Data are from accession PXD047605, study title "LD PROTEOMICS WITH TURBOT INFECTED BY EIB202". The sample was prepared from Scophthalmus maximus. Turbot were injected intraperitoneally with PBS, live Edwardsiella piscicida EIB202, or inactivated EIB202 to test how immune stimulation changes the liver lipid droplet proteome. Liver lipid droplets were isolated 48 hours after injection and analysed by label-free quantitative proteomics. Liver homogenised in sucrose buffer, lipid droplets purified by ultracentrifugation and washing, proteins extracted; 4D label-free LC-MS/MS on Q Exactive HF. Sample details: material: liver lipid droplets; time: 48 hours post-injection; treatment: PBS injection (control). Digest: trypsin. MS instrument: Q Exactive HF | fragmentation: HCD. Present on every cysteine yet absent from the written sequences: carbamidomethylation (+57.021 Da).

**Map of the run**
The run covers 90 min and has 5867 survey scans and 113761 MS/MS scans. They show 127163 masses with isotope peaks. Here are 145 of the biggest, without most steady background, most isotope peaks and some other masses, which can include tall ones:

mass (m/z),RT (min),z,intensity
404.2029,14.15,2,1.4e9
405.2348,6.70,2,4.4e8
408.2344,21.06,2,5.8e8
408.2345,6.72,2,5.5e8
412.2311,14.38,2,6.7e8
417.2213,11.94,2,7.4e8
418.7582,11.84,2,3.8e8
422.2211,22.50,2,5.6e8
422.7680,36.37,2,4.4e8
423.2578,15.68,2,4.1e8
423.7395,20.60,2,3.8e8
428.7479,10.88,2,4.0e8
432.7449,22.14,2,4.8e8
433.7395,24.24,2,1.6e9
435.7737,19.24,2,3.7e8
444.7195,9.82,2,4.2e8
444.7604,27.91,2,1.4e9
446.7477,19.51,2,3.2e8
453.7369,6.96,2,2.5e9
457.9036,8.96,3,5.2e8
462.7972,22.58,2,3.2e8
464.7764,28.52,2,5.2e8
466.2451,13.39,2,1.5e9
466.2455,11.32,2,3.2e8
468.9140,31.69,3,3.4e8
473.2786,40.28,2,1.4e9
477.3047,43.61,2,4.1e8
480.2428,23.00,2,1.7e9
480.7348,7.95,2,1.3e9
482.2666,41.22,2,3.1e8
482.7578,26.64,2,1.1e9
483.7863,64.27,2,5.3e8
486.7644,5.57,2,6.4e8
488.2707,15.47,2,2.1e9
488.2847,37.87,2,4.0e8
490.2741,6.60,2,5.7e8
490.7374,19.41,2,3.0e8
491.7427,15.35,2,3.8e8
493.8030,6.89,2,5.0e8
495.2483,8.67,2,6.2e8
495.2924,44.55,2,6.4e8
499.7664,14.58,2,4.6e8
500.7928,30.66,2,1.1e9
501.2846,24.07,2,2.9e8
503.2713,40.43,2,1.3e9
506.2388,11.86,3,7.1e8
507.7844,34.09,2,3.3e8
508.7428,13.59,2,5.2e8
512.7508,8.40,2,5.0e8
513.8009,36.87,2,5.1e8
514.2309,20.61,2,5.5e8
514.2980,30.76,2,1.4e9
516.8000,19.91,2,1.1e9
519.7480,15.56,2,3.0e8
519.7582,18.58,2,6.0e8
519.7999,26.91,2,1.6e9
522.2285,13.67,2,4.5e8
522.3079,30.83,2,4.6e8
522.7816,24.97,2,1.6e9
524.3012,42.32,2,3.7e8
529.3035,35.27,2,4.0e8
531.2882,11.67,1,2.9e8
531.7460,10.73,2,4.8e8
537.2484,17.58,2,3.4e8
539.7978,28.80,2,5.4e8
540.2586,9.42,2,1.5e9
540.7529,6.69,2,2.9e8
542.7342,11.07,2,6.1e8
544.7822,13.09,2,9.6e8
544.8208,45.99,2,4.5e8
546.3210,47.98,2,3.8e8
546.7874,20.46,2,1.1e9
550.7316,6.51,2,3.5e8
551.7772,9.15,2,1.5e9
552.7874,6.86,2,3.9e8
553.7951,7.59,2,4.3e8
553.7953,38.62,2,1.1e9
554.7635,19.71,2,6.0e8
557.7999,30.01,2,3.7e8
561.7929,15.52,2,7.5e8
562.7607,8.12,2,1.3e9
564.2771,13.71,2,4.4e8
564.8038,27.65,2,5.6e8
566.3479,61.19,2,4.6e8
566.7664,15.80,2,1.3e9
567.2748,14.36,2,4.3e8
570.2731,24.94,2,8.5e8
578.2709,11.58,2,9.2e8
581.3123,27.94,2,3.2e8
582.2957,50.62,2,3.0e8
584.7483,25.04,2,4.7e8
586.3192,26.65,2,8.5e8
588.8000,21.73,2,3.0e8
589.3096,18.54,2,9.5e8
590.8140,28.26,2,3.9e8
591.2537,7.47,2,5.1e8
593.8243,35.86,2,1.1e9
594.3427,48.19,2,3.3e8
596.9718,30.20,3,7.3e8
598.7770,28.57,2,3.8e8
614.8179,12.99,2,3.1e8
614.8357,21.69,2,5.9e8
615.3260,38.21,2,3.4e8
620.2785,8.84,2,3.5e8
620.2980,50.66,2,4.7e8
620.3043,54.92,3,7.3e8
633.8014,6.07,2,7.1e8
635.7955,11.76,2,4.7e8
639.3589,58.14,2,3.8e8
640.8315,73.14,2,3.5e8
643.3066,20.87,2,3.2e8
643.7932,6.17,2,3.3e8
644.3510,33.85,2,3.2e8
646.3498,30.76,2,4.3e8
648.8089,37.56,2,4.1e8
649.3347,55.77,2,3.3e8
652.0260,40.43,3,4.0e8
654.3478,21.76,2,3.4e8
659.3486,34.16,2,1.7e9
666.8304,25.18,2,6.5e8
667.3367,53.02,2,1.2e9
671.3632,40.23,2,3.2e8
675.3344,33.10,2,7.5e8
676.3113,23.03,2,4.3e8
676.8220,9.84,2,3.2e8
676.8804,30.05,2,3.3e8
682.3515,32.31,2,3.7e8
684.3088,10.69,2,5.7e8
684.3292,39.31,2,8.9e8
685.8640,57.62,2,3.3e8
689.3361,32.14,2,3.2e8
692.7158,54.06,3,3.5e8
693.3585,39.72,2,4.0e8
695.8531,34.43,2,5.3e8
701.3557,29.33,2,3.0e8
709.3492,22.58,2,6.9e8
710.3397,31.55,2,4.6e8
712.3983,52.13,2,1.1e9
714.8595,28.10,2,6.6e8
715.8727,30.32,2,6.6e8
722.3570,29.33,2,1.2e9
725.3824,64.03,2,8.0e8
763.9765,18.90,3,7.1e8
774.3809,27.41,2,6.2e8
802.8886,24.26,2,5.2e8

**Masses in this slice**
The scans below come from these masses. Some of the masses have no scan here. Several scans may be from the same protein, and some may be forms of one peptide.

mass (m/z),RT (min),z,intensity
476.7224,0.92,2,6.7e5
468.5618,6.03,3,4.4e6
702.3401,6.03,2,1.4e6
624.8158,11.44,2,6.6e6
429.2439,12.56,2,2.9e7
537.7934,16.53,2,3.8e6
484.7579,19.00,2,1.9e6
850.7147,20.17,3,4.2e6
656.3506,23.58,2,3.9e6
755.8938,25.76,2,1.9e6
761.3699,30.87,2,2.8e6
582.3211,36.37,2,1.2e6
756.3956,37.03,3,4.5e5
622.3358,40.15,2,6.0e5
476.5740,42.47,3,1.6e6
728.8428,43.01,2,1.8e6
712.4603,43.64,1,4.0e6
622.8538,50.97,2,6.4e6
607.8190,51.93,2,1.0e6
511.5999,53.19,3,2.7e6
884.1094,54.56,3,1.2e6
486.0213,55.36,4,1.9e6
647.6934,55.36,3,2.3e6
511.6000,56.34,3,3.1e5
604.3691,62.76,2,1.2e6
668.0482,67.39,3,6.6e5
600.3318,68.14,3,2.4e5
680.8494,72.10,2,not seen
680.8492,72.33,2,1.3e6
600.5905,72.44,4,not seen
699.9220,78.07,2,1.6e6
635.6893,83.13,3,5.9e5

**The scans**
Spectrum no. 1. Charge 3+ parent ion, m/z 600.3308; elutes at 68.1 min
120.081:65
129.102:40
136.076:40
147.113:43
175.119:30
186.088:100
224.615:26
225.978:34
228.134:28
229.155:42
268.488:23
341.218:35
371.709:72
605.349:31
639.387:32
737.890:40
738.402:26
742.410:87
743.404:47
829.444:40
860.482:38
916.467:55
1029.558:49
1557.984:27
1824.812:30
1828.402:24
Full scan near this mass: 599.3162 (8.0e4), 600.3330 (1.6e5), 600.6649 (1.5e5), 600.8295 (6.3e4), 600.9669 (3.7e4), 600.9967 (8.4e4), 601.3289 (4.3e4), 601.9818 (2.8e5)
Candidate: ANIINLMLSSPEQIQK
P(correct): 0.90
Ion assignments:
129.102	y1-H2O
147.113	y1
186.088	b2
228.134	internal NI
341.218	internal NII
371.709	y6++
639.387	b6
742.410	y6
829.444	y7
916.467	y8
1029.558	y9

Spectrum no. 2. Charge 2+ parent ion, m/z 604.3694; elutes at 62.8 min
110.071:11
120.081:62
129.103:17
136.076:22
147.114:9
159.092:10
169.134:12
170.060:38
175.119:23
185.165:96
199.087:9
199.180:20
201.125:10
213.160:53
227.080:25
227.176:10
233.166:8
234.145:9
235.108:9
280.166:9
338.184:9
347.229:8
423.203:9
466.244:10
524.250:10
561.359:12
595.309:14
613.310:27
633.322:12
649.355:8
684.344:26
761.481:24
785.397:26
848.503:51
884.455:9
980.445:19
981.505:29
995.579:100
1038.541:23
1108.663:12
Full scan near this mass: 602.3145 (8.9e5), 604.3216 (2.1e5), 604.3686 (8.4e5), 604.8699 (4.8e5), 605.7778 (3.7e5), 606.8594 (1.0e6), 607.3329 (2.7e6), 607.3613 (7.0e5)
Candidate: VLFSSLTLISK
P(correct): 0.99
Ion assignments:
120.081	immonium F
129.103	y1-H2O
147.114	y1
185.165	a2
199.180	internal LI-CO
201.125	internal SL
213.160	b2
227.176	internal LI
234.145	y2
235.108	internal FS
347.229	y3
561.359	y5
761.481	y7
848.503	y8
995.579	y9
1108.663	y10

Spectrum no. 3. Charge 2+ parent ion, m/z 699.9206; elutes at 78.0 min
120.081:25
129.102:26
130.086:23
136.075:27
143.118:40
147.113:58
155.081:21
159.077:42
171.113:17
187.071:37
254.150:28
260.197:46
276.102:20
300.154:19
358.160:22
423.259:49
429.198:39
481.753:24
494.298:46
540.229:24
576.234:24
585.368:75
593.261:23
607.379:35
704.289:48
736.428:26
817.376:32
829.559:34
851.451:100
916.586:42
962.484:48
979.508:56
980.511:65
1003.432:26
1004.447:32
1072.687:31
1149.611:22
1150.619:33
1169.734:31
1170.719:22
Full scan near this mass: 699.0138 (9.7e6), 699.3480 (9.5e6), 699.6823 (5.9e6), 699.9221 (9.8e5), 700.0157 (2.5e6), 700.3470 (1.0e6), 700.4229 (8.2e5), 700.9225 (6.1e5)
Candidate: SAAPGVSPLLVFLK
P(correct): 0.99
Ion assignments:
120.081	immonium F
129.102	y1-H2O
130.086	y1-NH3
147.113	y1
159.077	b2
254.150	internal PGV
260.197	y2
585.368	y11++
829.559	y7
916.586	y8
1169.734	y11
Further peaks fit a co-eluting peptide: ADLEM[Oxidation]QIEGLQDELAYLK (3+), giving b2 187.071, b3 300.154, y3 423.259, b4 429.198, y4 494.298, b5 576.234, y5 607.379, b6 704.289, y6 736.428, b7 817.376, y7 851.451, y8 979.508, y10 1149.611

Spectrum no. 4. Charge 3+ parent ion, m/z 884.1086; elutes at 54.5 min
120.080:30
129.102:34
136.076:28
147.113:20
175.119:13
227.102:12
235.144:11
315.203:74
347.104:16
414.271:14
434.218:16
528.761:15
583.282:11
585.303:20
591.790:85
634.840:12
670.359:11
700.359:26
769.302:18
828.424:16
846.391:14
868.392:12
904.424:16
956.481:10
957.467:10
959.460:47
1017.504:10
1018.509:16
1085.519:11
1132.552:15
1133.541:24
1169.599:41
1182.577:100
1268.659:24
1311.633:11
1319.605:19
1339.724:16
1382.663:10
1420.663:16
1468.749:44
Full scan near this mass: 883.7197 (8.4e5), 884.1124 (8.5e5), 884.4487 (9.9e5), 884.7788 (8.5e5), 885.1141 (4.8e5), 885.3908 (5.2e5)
Candidate: YVSPFHDIPLVAEPEQQGNDVPAK
P(correct): 0.99
Ion assignments:
120.080	immonium F
129.102	y1-H2O
136.076	immonium Y
147.113	y1
227.102	internal EP
235.144	a2
315.203	y3
414.271	y4
528.761	b9++
583.282	y11-NH3++
585.303	b10++
591.790	y11++
634.840	b11++
670.359	b12++
700.359	y7
828.424	y8
846.391	b7
956.481	y9
959.460	b8
1085.519	y10
1169.599	b10
1182.577	y11
1268.659	b11
1311.633	y12
1339.724	b12
1382.663	y13
1468.749	b13

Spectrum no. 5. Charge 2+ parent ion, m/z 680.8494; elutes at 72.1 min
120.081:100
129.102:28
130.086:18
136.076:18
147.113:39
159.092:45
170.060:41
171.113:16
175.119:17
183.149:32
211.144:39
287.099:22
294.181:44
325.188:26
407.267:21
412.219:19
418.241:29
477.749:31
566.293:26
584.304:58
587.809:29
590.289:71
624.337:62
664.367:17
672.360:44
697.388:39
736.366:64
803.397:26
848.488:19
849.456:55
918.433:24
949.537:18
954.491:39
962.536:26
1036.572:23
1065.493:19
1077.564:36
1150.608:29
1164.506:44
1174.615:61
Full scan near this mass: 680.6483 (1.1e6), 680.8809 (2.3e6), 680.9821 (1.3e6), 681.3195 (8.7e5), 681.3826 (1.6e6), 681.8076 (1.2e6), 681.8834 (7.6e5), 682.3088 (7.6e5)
Candidate: WPDLLTEMVTR
P(correct): 0.99
Ion assignments:
159.092	immonium W
175.119	y1
587.809	y10++
736.366	y6
849.456	y7
962.536	y8
1077.564	y9
1174.615	y10
Further peaks fit a co-eluting peptide: DGNLVDDFVFDGGVGDVGSR (3+), giving b3 287.099, y4 418.241, y6 590.289, y9 803.397, y10 918.433, y11 1065.493

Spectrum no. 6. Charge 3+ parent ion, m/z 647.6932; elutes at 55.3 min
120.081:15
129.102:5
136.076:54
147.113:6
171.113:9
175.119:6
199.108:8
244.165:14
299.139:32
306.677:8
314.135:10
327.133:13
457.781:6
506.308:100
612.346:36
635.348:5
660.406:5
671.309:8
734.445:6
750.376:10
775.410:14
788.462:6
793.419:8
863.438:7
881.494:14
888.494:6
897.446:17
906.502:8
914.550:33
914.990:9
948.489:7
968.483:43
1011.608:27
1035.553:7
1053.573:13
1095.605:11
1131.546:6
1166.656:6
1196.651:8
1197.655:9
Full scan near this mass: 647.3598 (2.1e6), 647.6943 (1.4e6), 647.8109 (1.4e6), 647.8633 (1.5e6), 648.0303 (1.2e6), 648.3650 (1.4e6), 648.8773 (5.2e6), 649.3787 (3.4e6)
Candidate: ISDLNHLLFLYPDRPK
P(correct): 0.90
Ion assignments:
120.081	immonium F
129.102	y1-H2O
136.076	immonium Y
147.113	y1
244.165	y2
306.677	y5++
612.346	y5
775.410	y6
793.419	b7
888.494	y7
906.502	b8
1035.553	y8
1053.573	b9
1166.656	b10

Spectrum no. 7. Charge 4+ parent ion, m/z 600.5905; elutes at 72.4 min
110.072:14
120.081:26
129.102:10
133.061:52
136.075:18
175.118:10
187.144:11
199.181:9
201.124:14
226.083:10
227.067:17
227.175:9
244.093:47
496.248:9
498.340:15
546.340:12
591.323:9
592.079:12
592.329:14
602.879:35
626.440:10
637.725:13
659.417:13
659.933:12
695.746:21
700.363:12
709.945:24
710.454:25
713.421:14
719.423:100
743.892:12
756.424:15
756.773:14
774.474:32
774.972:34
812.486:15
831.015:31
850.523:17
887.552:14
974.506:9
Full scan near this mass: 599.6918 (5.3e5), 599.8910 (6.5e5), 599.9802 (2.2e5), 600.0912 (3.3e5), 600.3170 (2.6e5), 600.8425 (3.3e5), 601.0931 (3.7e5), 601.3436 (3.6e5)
Candidate: DQASSHLIETIIQLSHKPLLR
P(correct): 0.99
Ion assignments:
110.072	immonium H
175.118	y1
199.181	internal LI-CO
201.124	internal LS
226.083	b2-H2O
227.067	b2-NH3
227.175	internal LI
244.093	b2
498.340	y4
546.340	y9++
602.879	y10++
626.440	y5
637.725	y16+++
659.417	y11++
695.746	y18+++
709.945	y12++
719.423	y19+++
774.474	y13++
774.972	y13++ iso1
831.015	y14++
850.523	y7
887.552	y15++

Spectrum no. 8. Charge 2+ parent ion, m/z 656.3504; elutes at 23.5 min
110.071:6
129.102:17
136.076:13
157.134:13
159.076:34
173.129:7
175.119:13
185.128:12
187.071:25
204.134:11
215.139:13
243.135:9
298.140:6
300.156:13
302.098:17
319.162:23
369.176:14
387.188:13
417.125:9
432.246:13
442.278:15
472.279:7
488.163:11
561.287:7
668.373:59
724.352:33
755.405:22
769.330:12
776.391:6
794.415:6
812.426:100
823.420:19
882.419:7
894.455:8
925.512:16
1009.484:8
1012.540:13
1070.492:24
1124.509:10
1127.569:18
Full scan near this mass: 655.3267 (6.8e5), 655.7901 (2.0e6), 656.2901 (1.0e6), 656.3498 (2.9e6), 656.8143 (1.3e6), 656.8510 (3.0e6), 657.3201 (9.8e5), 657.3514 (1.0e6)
Candidate: LADSLGSPEPAVR
P(correct): 0.99
Ion assignments:
157.134	a2
159.076	internal AD-CO
175.119	y1
185.128	b2
187.071	internal AD
298.140	internal EPA
300.156	b3
369.176	b4-H2O
387.188	b4
442.278	y4
668.373	y6
755.405	y7
794.415	y8-H2O
812.426	y8
925.512	y9
1012.540	y10
1127.569	y11

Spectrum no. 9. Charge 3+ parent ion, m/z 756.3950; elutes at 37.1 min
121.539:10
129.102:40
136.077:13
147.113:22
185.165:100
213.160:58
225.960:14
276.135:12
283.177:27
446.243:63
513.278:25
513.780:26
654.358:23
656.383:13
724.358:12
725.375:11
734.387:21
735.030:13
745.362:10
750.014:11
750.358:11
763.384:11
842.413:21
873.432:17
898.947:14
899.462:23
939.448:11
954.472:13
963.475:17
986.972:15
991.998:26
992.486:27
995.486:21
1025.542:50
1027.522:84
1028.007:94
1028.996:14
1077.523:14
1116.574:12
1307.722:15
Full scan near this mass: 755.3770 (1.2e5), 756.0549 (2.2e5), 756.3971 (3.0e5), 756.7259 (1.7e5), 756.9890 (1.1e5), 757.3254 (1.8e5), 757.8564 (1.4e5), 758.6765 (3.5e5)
Candidate: LVAGELTDCPGKPPNSAIPAMK at M+1
P(correct): 0.90
Ion assignments:
129.102	y1-H2O
147.113	y1
185.165	a2
213.160	b2
283.177	internal PGK
446.243	y4
513.278	y10++
513.780	y10++ iso1
654.358	y13++
725.375	y14-H2O++
734.387	y14++
842.413	y16++
898.947	y17++
954.472	y18-H2O++
963.475	y18++
991.998	y19++
1025.542	y10
1027.522	y20++
1307.722	y13

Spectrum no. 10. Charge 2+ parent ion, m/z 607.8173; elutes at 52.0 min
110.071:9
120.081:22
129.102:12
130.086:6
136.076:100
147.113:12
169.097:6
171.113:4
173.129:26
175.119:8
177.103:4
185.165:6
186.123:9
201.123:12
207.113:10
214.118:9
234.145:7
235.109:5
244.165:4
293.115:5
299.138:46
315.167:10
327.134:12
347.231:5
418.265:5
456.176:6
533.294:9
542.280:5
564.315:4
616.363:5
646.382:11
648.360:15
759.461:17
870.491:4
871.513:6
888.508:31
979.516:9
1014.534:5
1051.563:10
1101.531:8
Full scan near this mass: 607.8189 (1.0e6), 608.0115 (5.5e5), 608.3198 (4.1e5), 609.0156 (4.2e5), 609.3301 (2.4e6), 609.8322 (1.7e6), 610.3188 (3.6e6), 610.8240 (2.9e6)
Candidate: YYELIDALSK
P(correct): 0.99
Ion assignments:
129.102	y1-H2O
130.086	y1-NH3
136.076	immonium Y
147.113	y1
173.129	internal LS-CO
201.123	internal LS
234.145	y2
293.115	internal YE
299.138	a2
327.134	b2
347.231	y3
418.265	y4
456.176	b3
533.294	y5
646.382	y6
759.461	y7
870.491	y8-H2O
888.508	y8
1051.563	y9

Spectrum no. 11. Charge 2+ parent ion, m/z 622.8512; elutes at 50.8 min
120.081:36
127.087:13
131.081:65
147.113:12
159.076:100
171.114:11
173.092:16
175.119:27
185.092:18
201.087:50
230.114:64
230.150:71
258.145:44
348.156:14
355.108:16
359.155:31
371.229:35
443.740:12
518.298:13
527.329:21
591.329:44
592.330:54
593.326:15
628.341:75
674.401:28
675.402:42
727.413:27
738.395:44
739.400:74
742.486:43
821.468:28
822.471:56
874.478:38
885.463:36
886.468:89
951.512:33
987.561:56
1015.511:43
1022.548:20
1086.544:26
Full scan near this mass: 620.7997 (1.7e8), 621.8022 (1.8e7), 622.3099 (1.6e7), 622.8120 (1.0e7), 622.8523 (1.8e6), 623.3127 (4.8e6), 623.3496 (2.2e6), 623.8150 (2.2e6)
Candidate: unidentified

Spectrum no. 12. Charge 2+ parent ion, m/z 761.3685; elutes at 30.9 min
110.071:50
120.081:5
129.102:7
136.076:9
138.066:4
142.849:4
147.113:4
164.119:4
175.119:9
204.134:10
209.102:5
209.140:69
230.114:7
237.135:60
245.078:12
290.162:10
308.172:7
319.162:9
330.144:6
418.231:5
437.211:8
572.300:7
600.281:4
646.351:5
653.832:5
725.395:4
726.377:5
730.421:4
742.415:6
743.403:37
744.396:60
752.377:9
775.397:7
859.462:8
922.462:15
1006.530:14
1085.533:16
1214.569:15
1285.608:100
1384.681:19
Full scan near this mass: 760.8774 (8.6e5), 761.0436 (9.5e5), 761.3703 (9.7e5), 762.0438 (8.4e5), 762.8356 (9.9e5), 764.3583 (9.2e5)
Candidate: HVAEYFEELQTR
P(correct): 0.99
Ion assignments:
110.071	immonium H
120.081	immonium F
136.076	immonium Y
175.119	y1
209.140	a2
230.114	internal QT
237.135	b2
290.162	b3-H2O
308.172	b3
437.211	b4
600.281	b5
646.351	y5
775.397	y6
922.462	y7
1085.533	y8
1214.569	y9
1285.608	y10
1384.681	y11

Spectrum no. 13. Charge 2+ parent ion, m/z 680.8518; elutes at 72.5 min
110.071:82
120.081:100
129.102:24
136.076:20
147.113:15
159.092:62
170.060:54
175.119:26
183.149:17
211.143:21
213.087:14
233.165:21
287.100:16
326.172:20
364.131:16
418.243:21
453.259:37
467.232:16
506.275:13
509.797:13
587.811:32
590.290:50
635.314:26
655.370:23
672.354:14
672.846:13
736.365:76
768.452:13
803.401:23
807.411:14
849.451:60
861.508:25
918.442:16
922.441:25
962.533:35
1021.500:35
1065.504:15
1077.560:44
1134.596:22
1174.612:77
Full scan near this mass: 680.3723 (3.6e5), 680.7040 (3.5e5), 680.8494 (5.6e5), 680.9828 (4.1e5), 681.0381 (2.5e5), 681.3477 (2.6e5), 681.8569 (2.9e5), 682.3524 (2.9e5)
Same precursor as scan 5 and at about the same time. Recurring here: that scan's y1, y6, y7, y8, y9, y10 and y10++.
Candidate: WPDLLTEMVTR
P(correct): 0.99
Ion assignments:
159.092	immonium W
175.119	y1
326.172	internal PDL
506.275	y4
587.811	y10++
635.314	y5
736.365	y6
849.451	y7
962.533	y8
1077.560	y9
1174.612	y10
Further peaks fit a co-eluting peptide: DGNLVDDFVFDGGVGDVGSR (3+), giving b3 287.100, y4 418.243, y6 590.290, y9 803.401

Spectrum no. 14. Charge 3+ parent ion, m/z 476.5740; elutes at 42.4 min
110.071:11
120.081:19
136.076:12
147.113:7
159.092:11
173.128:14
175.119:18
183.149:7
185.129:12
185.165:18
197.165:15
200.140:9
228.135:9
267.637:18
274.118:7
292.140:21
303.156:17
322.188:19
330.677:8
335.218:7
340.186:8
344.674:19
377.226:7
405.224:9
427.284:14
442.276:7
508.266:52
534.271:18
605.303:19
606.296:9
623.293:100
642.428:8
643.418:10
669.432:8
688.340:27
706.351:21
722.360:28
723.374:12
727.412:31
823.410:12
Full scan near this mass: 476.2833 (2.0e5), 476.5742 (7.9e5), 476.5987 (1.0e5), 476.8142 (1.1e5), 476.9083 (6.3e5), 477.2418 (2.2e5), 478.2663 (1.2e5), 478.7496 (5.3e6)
Candidate: PGHLEATVDWFR
P(correct): 0.99
Ion assignments:
110.071	immonium H
120.081	immonium F
159.092	immonium W
175.119	y1
267.637	b5++
292.140	b3
303.156	b6++
322.188	y2
344.674	b7-H2O++
405.224	b4
508.266	y3
534.271	b5
605.303	b6
623.293	y4
688.340	b7-H2O
706.351	b7
722.360	y5
823.410	y6

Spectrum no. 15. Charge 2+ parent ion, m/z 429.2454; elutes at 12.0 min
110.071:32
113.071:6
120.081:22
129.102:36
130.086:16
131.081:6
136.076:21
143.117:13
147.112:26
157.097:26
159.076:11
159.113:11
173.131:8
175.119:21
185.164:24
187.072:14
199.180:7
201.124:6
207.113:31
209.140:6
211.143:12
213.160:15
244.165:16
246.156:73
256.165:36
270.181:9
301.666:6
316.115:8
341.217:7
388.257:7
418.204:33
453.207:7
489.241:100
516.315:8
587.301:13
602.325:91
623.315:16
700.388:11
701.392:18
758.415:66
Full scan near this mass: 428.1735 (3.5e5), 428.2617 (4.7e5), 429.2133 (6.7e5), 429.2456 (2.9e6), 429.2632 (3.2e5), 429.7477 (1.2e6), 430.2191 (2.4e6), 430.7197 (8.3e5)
Candidate: VGVLAGDAR
P(correct): 0.99
Ion assignments:
129.102	a2
157.097	b2
159.076	internal DA-CO
175.119	y1
185.164	internal VL-CO
187.072	internal DA
213.160	internal VL
246.156	y2
256.165	b3
270.181	internal GVL
301.666	y6++
341.217	internal GVLA
418.204	y4
489.241	y5
602.325	y6
701.392	y7
758.415	y8

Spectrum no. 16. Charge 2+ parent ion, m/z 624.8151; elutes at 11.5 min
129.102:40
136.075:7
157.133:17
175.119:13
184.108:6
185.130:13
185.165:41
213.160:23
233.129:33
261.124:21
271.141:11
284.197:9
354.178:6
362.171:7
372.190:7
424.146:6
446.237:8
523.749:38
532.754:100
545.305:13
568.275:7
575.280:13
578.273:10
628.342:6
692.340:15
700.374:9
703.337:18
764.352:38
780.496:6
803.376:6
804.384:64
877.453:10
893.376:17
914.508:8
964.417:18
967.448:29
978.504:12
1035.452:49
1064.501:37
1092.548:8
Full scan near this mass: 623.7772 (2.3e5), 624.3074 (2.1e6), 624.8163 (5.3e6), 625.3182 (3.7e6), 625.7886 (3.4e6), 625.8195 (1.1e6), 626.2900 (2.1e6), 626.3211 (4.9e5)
Candidate: LAPYTQEAAER
P(correct): 0.99
Ion assignments:
136.075	immonium Y
157.133	a2
175.119	y1
185.130	b2
233.129	internal PY-CO
261.124	internal PY
362.171	internal PYT
446.237	y4
523.749	y9-H2O++
532.754	y9++
568.275	y10++
575.280	y5
703.337	y6
804.384	y7
967.448	y8
1064.501	y9

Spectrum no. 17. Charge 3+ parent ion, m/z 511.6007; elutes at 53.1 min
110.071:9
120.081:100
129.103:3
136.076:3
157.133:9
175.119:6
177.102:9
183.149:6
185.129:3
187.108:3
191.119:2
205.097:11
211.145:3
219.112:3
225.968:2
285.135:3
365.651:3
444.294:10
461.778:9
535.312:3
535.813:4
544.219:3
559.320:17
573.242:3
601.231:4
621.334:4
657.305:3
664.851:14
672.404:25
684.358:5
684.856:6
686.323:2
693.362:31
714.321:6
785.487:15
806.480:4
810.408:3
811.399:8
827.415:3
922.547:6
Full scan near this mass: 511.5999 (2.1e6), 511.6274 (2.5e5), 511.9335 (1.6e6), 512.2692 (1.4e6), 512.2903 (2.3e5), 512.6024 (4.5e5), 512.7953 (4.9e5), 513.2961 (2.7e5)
Candidate: FGSGDFHIIN[Deamidated]GVLR
P(correct): 0.99
Ion assignments:
110.071	immonium H
120.081	immonium F
175.119	y1
177.102	a2
205.097	b2
285.135	internal FH
365.651	b7-H2O++
444.294	y4
461.778	y8++
535.312	y9++
535.813	y9++ iso1
559.320	y5
621.334	y11++
664.851	y12++
672.404	y6
684.358	y13-H2O++
684.856	y13-H2O++ iso1
693.362	y13++
785.487	y7
922.547	y8

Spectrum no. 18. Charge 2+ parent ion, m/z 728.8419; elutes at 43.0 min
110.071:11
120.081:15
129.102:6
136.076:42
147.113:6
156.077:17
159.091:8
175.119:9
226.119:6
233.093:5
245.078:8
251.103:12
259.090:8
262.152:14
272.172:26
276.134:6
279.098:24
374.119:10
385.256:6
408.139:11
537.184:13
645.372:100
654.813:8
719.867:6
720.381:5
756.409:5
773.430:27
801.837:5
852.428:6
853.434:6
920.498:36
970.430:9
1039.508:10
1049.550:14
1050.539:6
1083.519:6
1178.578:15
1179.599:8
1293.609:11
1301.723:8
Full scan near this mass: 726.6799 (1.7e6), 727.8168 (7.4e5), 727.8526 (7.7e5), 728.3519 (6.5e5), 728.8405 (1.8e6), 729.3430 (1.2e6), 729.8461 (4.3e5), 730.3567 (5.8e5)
Candidate: YDEEFQPYLPR
P(correct): 0.99
Ion assignments:
120.081	immonium F
136.076	immonium Y
175.119	y1
226.119	internal QP
245.078	internal DE
251.103	a2
259.090	internal EE
272.172	y2
276.134	internal FQ
279.098	b2
374.119	internal DEE
385.256	y3
408.139	b3
537.184	b4
645.372	y5
756.409	y6-NH3
773.430	y6
920.498	y7
1049.550	y8
1178.578	y9
1293.609	y10

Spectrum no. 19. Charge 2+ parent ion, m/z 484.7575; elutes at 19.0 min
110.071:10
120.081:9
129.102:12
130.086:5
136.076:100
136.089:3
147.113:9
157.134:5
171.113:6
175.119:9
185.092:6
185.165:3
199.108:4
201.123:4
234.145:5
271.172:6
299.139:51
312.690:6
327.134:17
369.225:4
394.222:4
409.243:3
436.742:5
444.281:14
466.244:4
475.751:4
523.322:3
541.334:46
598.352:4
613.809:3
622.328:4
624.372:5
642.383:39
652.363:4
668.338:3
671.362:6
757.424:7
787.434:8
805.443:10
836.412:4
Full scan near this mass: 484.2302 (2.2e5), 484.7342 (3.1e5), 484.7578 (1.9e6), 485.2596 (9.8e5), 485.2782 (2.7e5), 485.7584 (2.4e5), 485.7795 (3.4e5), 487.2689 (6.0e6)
Candidate: YYTPPLSK
P(correct): 0.99
Ion assignments:
129.102	y1-H2O
130.086	y1-NH3
136.076	immonium Y
147.113	y1
171.113	internal TP-CO
199.108	internal TP
201.123	internal LS
234.145	y2
271.172	y5++
299.139	a2
312.690	y6-H2O++
327.134	b2
394.222	y7-H2O++
409.243	internal TPPL
444.281	y4
475.751	prec-H2O++
523.322	y5-H2O
541.334	y5
624.372	y6-H2O
642.383	y6
787.434	y7-H2O
805.443	y7

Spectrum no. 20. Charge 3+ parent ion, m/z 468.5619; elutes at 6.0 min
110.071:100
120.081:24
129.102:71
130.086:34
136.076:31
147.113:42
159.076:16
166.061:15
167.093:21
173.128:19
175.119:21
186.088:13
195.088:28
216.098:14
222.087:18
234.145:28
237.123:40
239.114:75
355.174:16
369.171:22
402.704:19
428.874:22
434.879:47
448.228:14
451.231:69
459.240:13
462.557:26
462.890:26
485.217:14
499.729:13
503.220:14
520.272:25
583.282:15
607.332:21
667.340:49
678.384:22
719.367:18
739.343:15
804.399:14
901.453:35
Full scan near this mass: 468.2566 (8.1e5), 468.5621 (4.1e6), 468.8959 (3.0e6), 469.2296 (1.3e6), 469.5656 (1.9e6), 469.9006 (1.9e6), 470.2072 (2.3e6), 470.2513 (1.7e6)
Candidate: THTYPHFNATSK
P(correct): 0.99
Ion assignments:
110.071	immonium H
120.081	immonium F
129.102	y1-H2O
130.086	y1-NH3
136.076	immonium Y
147.113	y1
186.088	internal NA
234.145	y2
239.114	b2
369.171	b6++
402.704	y7++
434.879	y11+++
451.231	y8++
462.557	prec-H2O+++
462.890	prec-NH3+++
485.217	b4-H2O
499.729	b8++
503.220	b4
520.272	y5
583.282	y10++
667.340	y6
804.399	y7
901.453	y8

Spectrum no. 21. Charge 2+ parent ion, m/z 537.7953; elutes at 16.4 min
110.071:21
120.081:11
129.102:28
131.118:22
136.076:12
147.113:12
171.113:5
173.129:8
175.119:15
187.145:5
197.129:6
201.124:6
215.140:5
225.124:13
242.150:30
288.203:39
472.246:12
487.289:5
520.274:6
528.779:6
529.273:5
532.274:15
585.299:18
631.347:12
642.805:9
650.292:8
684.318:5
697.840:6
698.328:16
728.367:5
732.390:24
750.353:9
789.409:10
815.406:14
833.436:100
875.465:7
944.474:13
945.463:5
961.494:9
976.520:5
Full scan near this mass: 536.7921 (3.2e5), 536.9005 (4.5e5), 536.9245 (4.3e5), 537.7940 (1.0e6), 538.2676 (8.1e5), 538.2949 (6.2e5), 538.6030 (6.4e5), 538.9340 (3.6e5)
Candidate: IQTTVEDIR
P(correct): 0.99
Ion assignments:
173.129	internal TV-CO
175.119	y1
201.124	internal TV
225.124	b2-NH3
242.150	b2
288.203	y2
472.246	y8-H2O++
532.274	y4
631.347	y5
732.390	y6
833.436	y7
944.474	y8-NH3
961.494	y8

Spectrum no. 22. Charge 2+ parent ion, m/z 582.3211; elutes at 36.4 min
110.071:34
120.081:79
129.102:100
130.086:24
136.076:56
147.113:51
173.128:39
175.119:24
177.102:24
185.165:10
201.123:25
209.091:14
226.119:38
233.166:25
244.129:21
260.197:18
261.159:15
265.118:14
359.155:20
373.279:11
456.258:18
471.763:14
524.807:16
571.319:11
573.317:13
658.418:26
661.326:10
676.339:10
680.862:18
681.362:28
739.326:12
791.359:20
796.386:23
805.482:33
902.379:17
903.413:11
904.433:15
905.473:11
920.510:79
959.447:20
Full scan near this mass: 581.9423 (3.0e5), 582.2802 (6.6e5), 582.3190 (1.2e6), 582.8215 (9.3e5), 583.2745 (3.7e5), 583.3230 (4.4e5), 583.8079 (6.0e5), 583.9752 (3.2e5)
Candidate: DKDFAVDIIK
P(correct): 0.99
Ion assignments:
120.081	immonium F
129.102	y1-H2O
130.086	y1-NH3
147.113	y1
226.119	b2-H2O
244.129	b2
260.197	y2
359.155	b3
373.279	y3
524.807	y9++
573.317	prec-H2O++
658.418	y6
676.339	b6
791.359	b7
805.482	y7
904.433	b8
920.510	y8

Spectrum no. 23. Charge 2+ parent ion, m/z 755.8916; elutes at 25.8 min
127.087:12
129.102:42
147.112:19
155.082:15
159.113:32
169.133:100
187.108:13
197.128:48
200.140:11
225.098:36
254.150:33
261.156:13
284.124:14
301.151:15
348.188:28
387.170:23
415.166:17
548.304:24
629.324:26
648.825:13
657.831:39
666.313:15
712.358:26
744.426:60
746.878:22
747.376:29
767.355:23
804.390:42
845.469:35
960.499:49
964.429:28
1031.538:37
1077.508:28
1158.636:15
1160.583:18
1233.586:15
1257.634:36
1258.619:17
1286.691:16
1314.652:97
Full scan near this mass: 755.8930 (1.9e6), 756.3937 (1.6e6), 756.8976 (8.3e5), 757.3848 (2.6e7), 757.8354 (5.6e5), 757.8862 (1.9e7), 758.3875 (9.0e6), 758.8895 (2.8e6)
Candidate: PVGPEADTPVSLSNK
P(correct): 0.90
Ion assignments:
127.087	internal GP-CO
129.102	y1-H2O
147.112	y1
155.082	internal GP
159.113	internal VS-CO
169.133	a2
187.108	internal VS
197.128	b2
254.150	b3
261.156	y2
284.124	internal GPE
348.188	y3
548.304	y5
629.324	y12++
648.825	y13-H2O++
657.831	y13++
666.313	b7
744.426	y7
747.376	prec-NH3++
767.355	b8
845.469	y8
960.499	y9
1031.538	y10
1160.583	y11
1257.634	y12
1314.652	y13

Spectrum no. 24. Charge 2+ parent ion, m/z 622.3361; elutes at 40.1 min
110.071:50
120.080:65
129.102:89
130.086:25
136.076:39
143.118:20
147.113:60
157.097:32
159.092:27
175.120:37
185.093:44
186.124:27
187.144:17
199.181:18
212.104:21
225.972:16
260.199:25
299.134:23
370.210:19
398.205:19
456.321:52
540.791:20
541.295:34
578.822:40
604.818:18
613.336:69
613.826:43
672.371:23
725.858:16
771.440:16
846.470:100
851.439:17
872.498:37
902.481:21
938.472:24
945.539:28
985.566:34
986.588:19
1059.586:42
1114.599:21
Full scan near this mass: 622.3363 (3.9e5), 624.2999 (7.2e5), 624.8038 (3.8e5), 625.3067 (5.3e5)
Candidate: SPNVNEFPVLK
P(correct): 0.99
Ion assignments:
120.080	immonium F
129.102	y1-H2O
130.086	y1-NH3
147.113	y1
157.097	a2
185.093	b2
212.104	internal PN
260.199	y2
299.134	b3
370.210	a4
398.205	b4
456.321	y4
578.822	y10++
613.336	prec-H2O++
613.826	prec-NH3++
846.470	y7
945.539	y8
1059.586	y9

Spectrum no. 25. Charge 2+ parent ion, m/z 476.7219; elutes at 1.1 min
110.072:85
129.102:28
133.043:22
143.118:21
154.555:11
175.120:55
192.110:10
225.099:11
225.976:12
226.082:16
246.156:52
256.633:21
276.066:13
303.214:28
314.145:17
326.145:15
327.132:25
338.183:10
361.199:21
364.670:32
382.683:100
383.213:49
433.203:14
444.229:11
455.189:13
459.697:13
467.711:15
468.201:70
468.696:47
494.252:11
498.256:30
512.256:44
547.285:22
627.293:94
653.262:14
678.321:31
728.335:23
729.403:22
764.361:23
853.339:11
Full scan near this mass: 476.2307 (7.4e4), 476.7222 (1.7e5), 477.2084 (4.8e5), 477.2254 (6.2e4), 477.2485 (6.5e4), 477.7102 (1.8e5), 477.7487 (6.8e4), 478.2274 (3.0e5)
Candidate: STHEHWR
P(correct): 0.99
Ion assignments:
110.072	immonium H
175.120	y1
326.145	b3
361.199	y2
382.683	y5++
433.203	y6++
455.189	b4
467.711	prec-H2O++
468.201	prec-NH3++
498.256	y3
627.293	y4
764.361	y5

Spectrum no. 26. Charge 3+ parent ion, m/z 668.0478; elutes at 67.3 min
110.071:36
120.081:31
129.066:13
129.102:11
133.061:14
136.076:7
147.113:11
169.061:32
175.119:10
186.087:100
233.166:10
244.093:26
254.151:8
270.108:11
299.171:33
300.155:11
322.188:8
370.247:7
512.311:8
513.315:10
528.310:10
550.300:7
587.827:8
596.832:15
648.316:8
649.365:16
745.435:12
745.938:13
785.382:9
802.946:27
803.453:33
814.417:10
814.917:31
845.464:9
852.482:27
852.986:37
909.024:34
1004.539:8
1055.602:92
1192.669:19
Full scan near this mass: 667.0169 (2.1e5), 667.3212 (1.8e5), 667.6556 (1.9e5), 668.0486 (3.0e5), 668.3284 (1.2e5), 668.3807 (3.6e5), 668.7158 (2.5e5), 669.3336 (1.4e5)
Candidate: GQLVDLALHPIANFPIQR
P(correct): 0.99
Ion assignments:
110.071	immonium H
120.081	immonium F
169.061	b2-NH3
175.119	y1
186.087	b2
299.171	b3
300.155	internal DLA
322.188	internal ALH
513.315	y4
528.310	y9++
596.832	y10++
745.435	y13++
745.938	y13++ iso1
802.946	y14++
803.453	y14++ iso1
845.464	y7
852.482	y15++
852.986	y15++ iso1
909.024	y16++
1055.602	y9
1192.669	y10

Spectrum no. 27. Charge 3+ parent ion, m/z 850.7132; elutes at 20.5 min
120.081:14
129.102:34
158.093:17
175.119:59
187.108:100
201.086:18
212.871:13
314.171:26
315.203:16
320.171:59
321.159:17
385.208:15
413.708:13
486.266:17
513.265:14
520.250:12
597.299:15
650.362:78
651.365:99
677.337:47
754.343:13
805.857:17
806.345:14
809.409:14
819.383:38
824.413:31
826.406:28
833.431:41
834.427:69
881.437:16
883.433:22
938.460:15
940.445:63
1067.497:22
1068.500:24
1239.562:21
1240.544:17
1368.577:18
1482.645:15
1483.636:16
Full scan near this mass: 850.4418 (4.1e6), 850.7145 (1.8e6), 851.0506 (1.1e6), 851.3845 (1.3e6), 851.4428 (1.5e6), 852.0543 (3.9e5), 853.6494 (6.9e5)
Candidate: no peptide assigned

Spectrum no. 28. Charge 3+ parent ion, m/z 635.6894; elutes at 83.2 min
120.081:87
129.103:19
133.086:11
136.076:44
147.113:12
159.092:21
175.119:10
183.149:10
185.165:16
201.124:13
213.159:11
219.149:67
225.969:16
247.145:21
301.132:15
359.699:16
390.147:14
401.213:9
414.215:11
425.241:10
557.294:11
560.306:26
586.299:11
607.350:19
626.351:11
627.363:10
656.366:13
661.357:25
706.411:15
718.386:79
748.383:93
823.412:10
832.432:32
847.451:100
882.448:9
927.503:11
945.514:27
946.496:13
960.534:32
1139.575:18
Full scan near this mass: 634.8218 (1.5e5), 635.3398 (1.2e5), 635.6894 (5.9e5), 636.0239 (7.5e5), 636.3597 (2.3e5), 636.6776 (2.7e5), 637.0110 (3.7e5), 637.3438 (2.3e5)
Candidate: FVTAIWNLLVSTGQEVK
P(correct): 0.99
Ion assignments:
120.081	immonium F
129.103	y1-H2O
147.113	y1
159.092	immonium W
185.165	internal LV-CO
201.124	internal VT
213.159	internal LV
219.149	a2
247.145	b2
301.132	internal WN
401.213	b4-H2O
414.215	internal IWN
560.306	y5
661.357	y6
718.386	b6
748.383	y7
832.432	b7
847.451	y8
927.503	b8-H2O
945.514	b8
960.534	y9

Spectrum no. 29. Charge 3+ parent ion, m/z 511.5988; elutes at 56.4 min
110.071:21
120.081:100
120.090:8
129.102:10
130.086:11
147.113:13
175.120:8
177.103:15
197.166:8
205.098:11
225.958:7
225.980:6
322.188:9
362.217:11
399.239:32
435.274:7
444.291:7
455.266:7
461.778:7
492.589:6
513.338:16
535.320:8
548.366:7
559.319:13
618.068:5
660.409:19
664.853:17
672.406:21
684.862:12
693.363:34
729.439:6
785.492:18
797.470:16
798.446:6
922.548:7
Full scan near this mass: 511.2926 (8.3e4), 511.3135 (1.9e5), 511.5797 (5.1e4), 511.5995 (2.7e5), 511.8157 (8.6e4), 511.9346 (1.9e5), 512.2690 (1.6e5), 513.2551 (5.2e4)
The same precursor as scan 17, but 3 min later. Recurring here: scan 17's y4, y5, y6, y7, y8, y8++, y12++ and y13++.
Candidate: FGSGDFHIIN[Deamidated]GVLR
P(correct): 0.98
Ion assignments:
110.071	immonium H
120.081	immonium F
175.120	y1
177.103	a2
205.098	b2
444.291	y4
461.778	y8++
559.319	y5
664.853	y12++
672.406	y6
693.363	y13++
785.492	y7
922.548	y8

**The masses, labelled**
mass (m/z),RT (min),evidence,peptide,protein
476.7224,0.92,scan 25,STHEHWR,inorganic diphosphatase (A0A2U9BN24)
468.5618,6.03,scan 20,THTYPHFNATSK,ndufb4
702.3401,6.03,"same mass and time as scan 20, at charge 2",THTYPHFNATSK,ndufb4
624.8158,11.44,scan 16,LAPYTQEAAER,apoea
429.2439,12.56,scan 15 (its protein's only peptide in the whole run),VGVLAGDAR,c1galt1lb (rests on one peptide)
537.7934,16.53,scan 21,IQTTVEDIR,apoea
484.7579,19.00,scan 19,YYTPPLSK,Signal transducer and activator of transcription (A0A2U9CRH9)
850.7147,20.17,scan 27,not assigned,-
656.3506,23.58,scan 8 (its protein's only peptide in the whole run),LADSLGSPEPAVR,Calsyntenin-3 (A0A2U9AXH2) (rests on one peptide)
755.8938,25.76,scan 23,PVGPEADTPVSLSNK,-
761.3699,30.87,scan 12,HVAEYFEELQTR,apoea
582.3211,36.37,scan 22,DKDFAVDIIK,inorganic diphosphatase (A0A2U9BN24)
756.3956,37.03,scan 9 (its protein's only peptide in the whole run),LVAGELTDCPGKPPNSAIPAMK at M+1,Calsyntenin-3 (A0A2U9AXH2) (rests on one peptide)
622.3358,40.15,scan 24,SPNVNEFPVLK,cse1l
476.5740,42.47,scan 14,PGHLEATVDWFR,inorganic diphosphatase (A0A2U9BN24)
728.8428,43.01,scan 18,YDEEFQPYLPR,cse1l
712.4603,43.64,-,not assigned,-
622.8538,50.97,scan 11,not assigned,-
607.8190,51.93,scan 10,YYELIDALSK,"Rabenosyn, RAB effector (A0A8D3AKC6)"
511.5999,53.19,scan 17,FGSGDFHIIN[Deamidated]GVLR,cse1l
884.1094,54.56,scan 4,YVSPFHDIPLVAEPEQQGNDVPAK,inorganic diphosphatase (A0A2U9BN24)
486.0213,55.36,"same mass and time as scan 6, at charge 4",ISDLNHLLFLYPDRPK,Signal transducer and activator of transcription (A0A2U9CRH9)
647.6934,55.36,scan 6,ISDLNHLLFLYPDRPK,Signal transducer and activator of transcription (A0A2U9CRH9)
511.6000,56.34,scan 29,FGSGDFHIIN[Deamidated]GVLR,cse1l
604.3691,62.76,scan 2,VLFSSLTLISK,cse1l
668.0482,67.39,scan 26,GQLVDLALHPIANFPIQR,Putative nucleolar protein 9 (A0A2U9BKN5)
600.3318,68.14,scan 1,ANIINLMLSSPEQIQK,cse1l
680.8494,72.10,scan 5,WPDLLTEMVTR,cse1l
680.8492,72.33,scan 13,WPDLLTEMVTR,cse1l
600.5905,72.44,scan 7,DQASSHLIETIIQLSHKPLLR,Putative nucleolar protein 9 (A0A2U9BKN5)
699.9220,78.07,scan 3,SAAPGVSPLLVFLK,Putative nucleolar protein 9 (A0A2U9BKN5)
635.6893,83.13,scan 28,FVTAIWNLLVSTGQEVK,cse1l

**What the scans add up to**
- Scans 1, 2, 5, 13, 17, 18, 24, 28 and 29: 7 peptides of Exportin-2 (cse1l, A0A8D3CKI8). These scans cover residues 186-201, 219-243, 299-309, 374-401 and 563-573 of its 1037 residues.
- Scans 3, 7 and 26: 3 peptides of Putative nucleolar protein 9 (SMAX5B_006588, A0A2U9BKN5). These scans cover residues 391-425 and 434-451 of its 707 residues.
- Scans 4, 14, 22 and 25: 4 peptides of inorganic diphosphatase (SMAX5B_011382, A0A2U9BN24). These scans cover residues 70-93, 240-251 and 272-288 of its 345 residues.
- Scans 6 and 19: 2 peptides of Signal transducer and activator of transcription (SMAX5B_008677, A0A2U9CRH9). These scans cover residues 677-692 and 699-706 of its 799 residues.
- Scans 8 and 9: 2 peptides of Calsyntenin-3 (SMAX5B_012059, A0A2U9AXH2). These scans cover residues 9-21 and 189-210 of its 1404 residues.
- Scans 12, 16 and 21: 3 peptides of Apolipoprotein Eb-like (apoea, A0A8D3DV77). These scans cover residues 86-96, 162-173 and 218-226 of its 275 residues.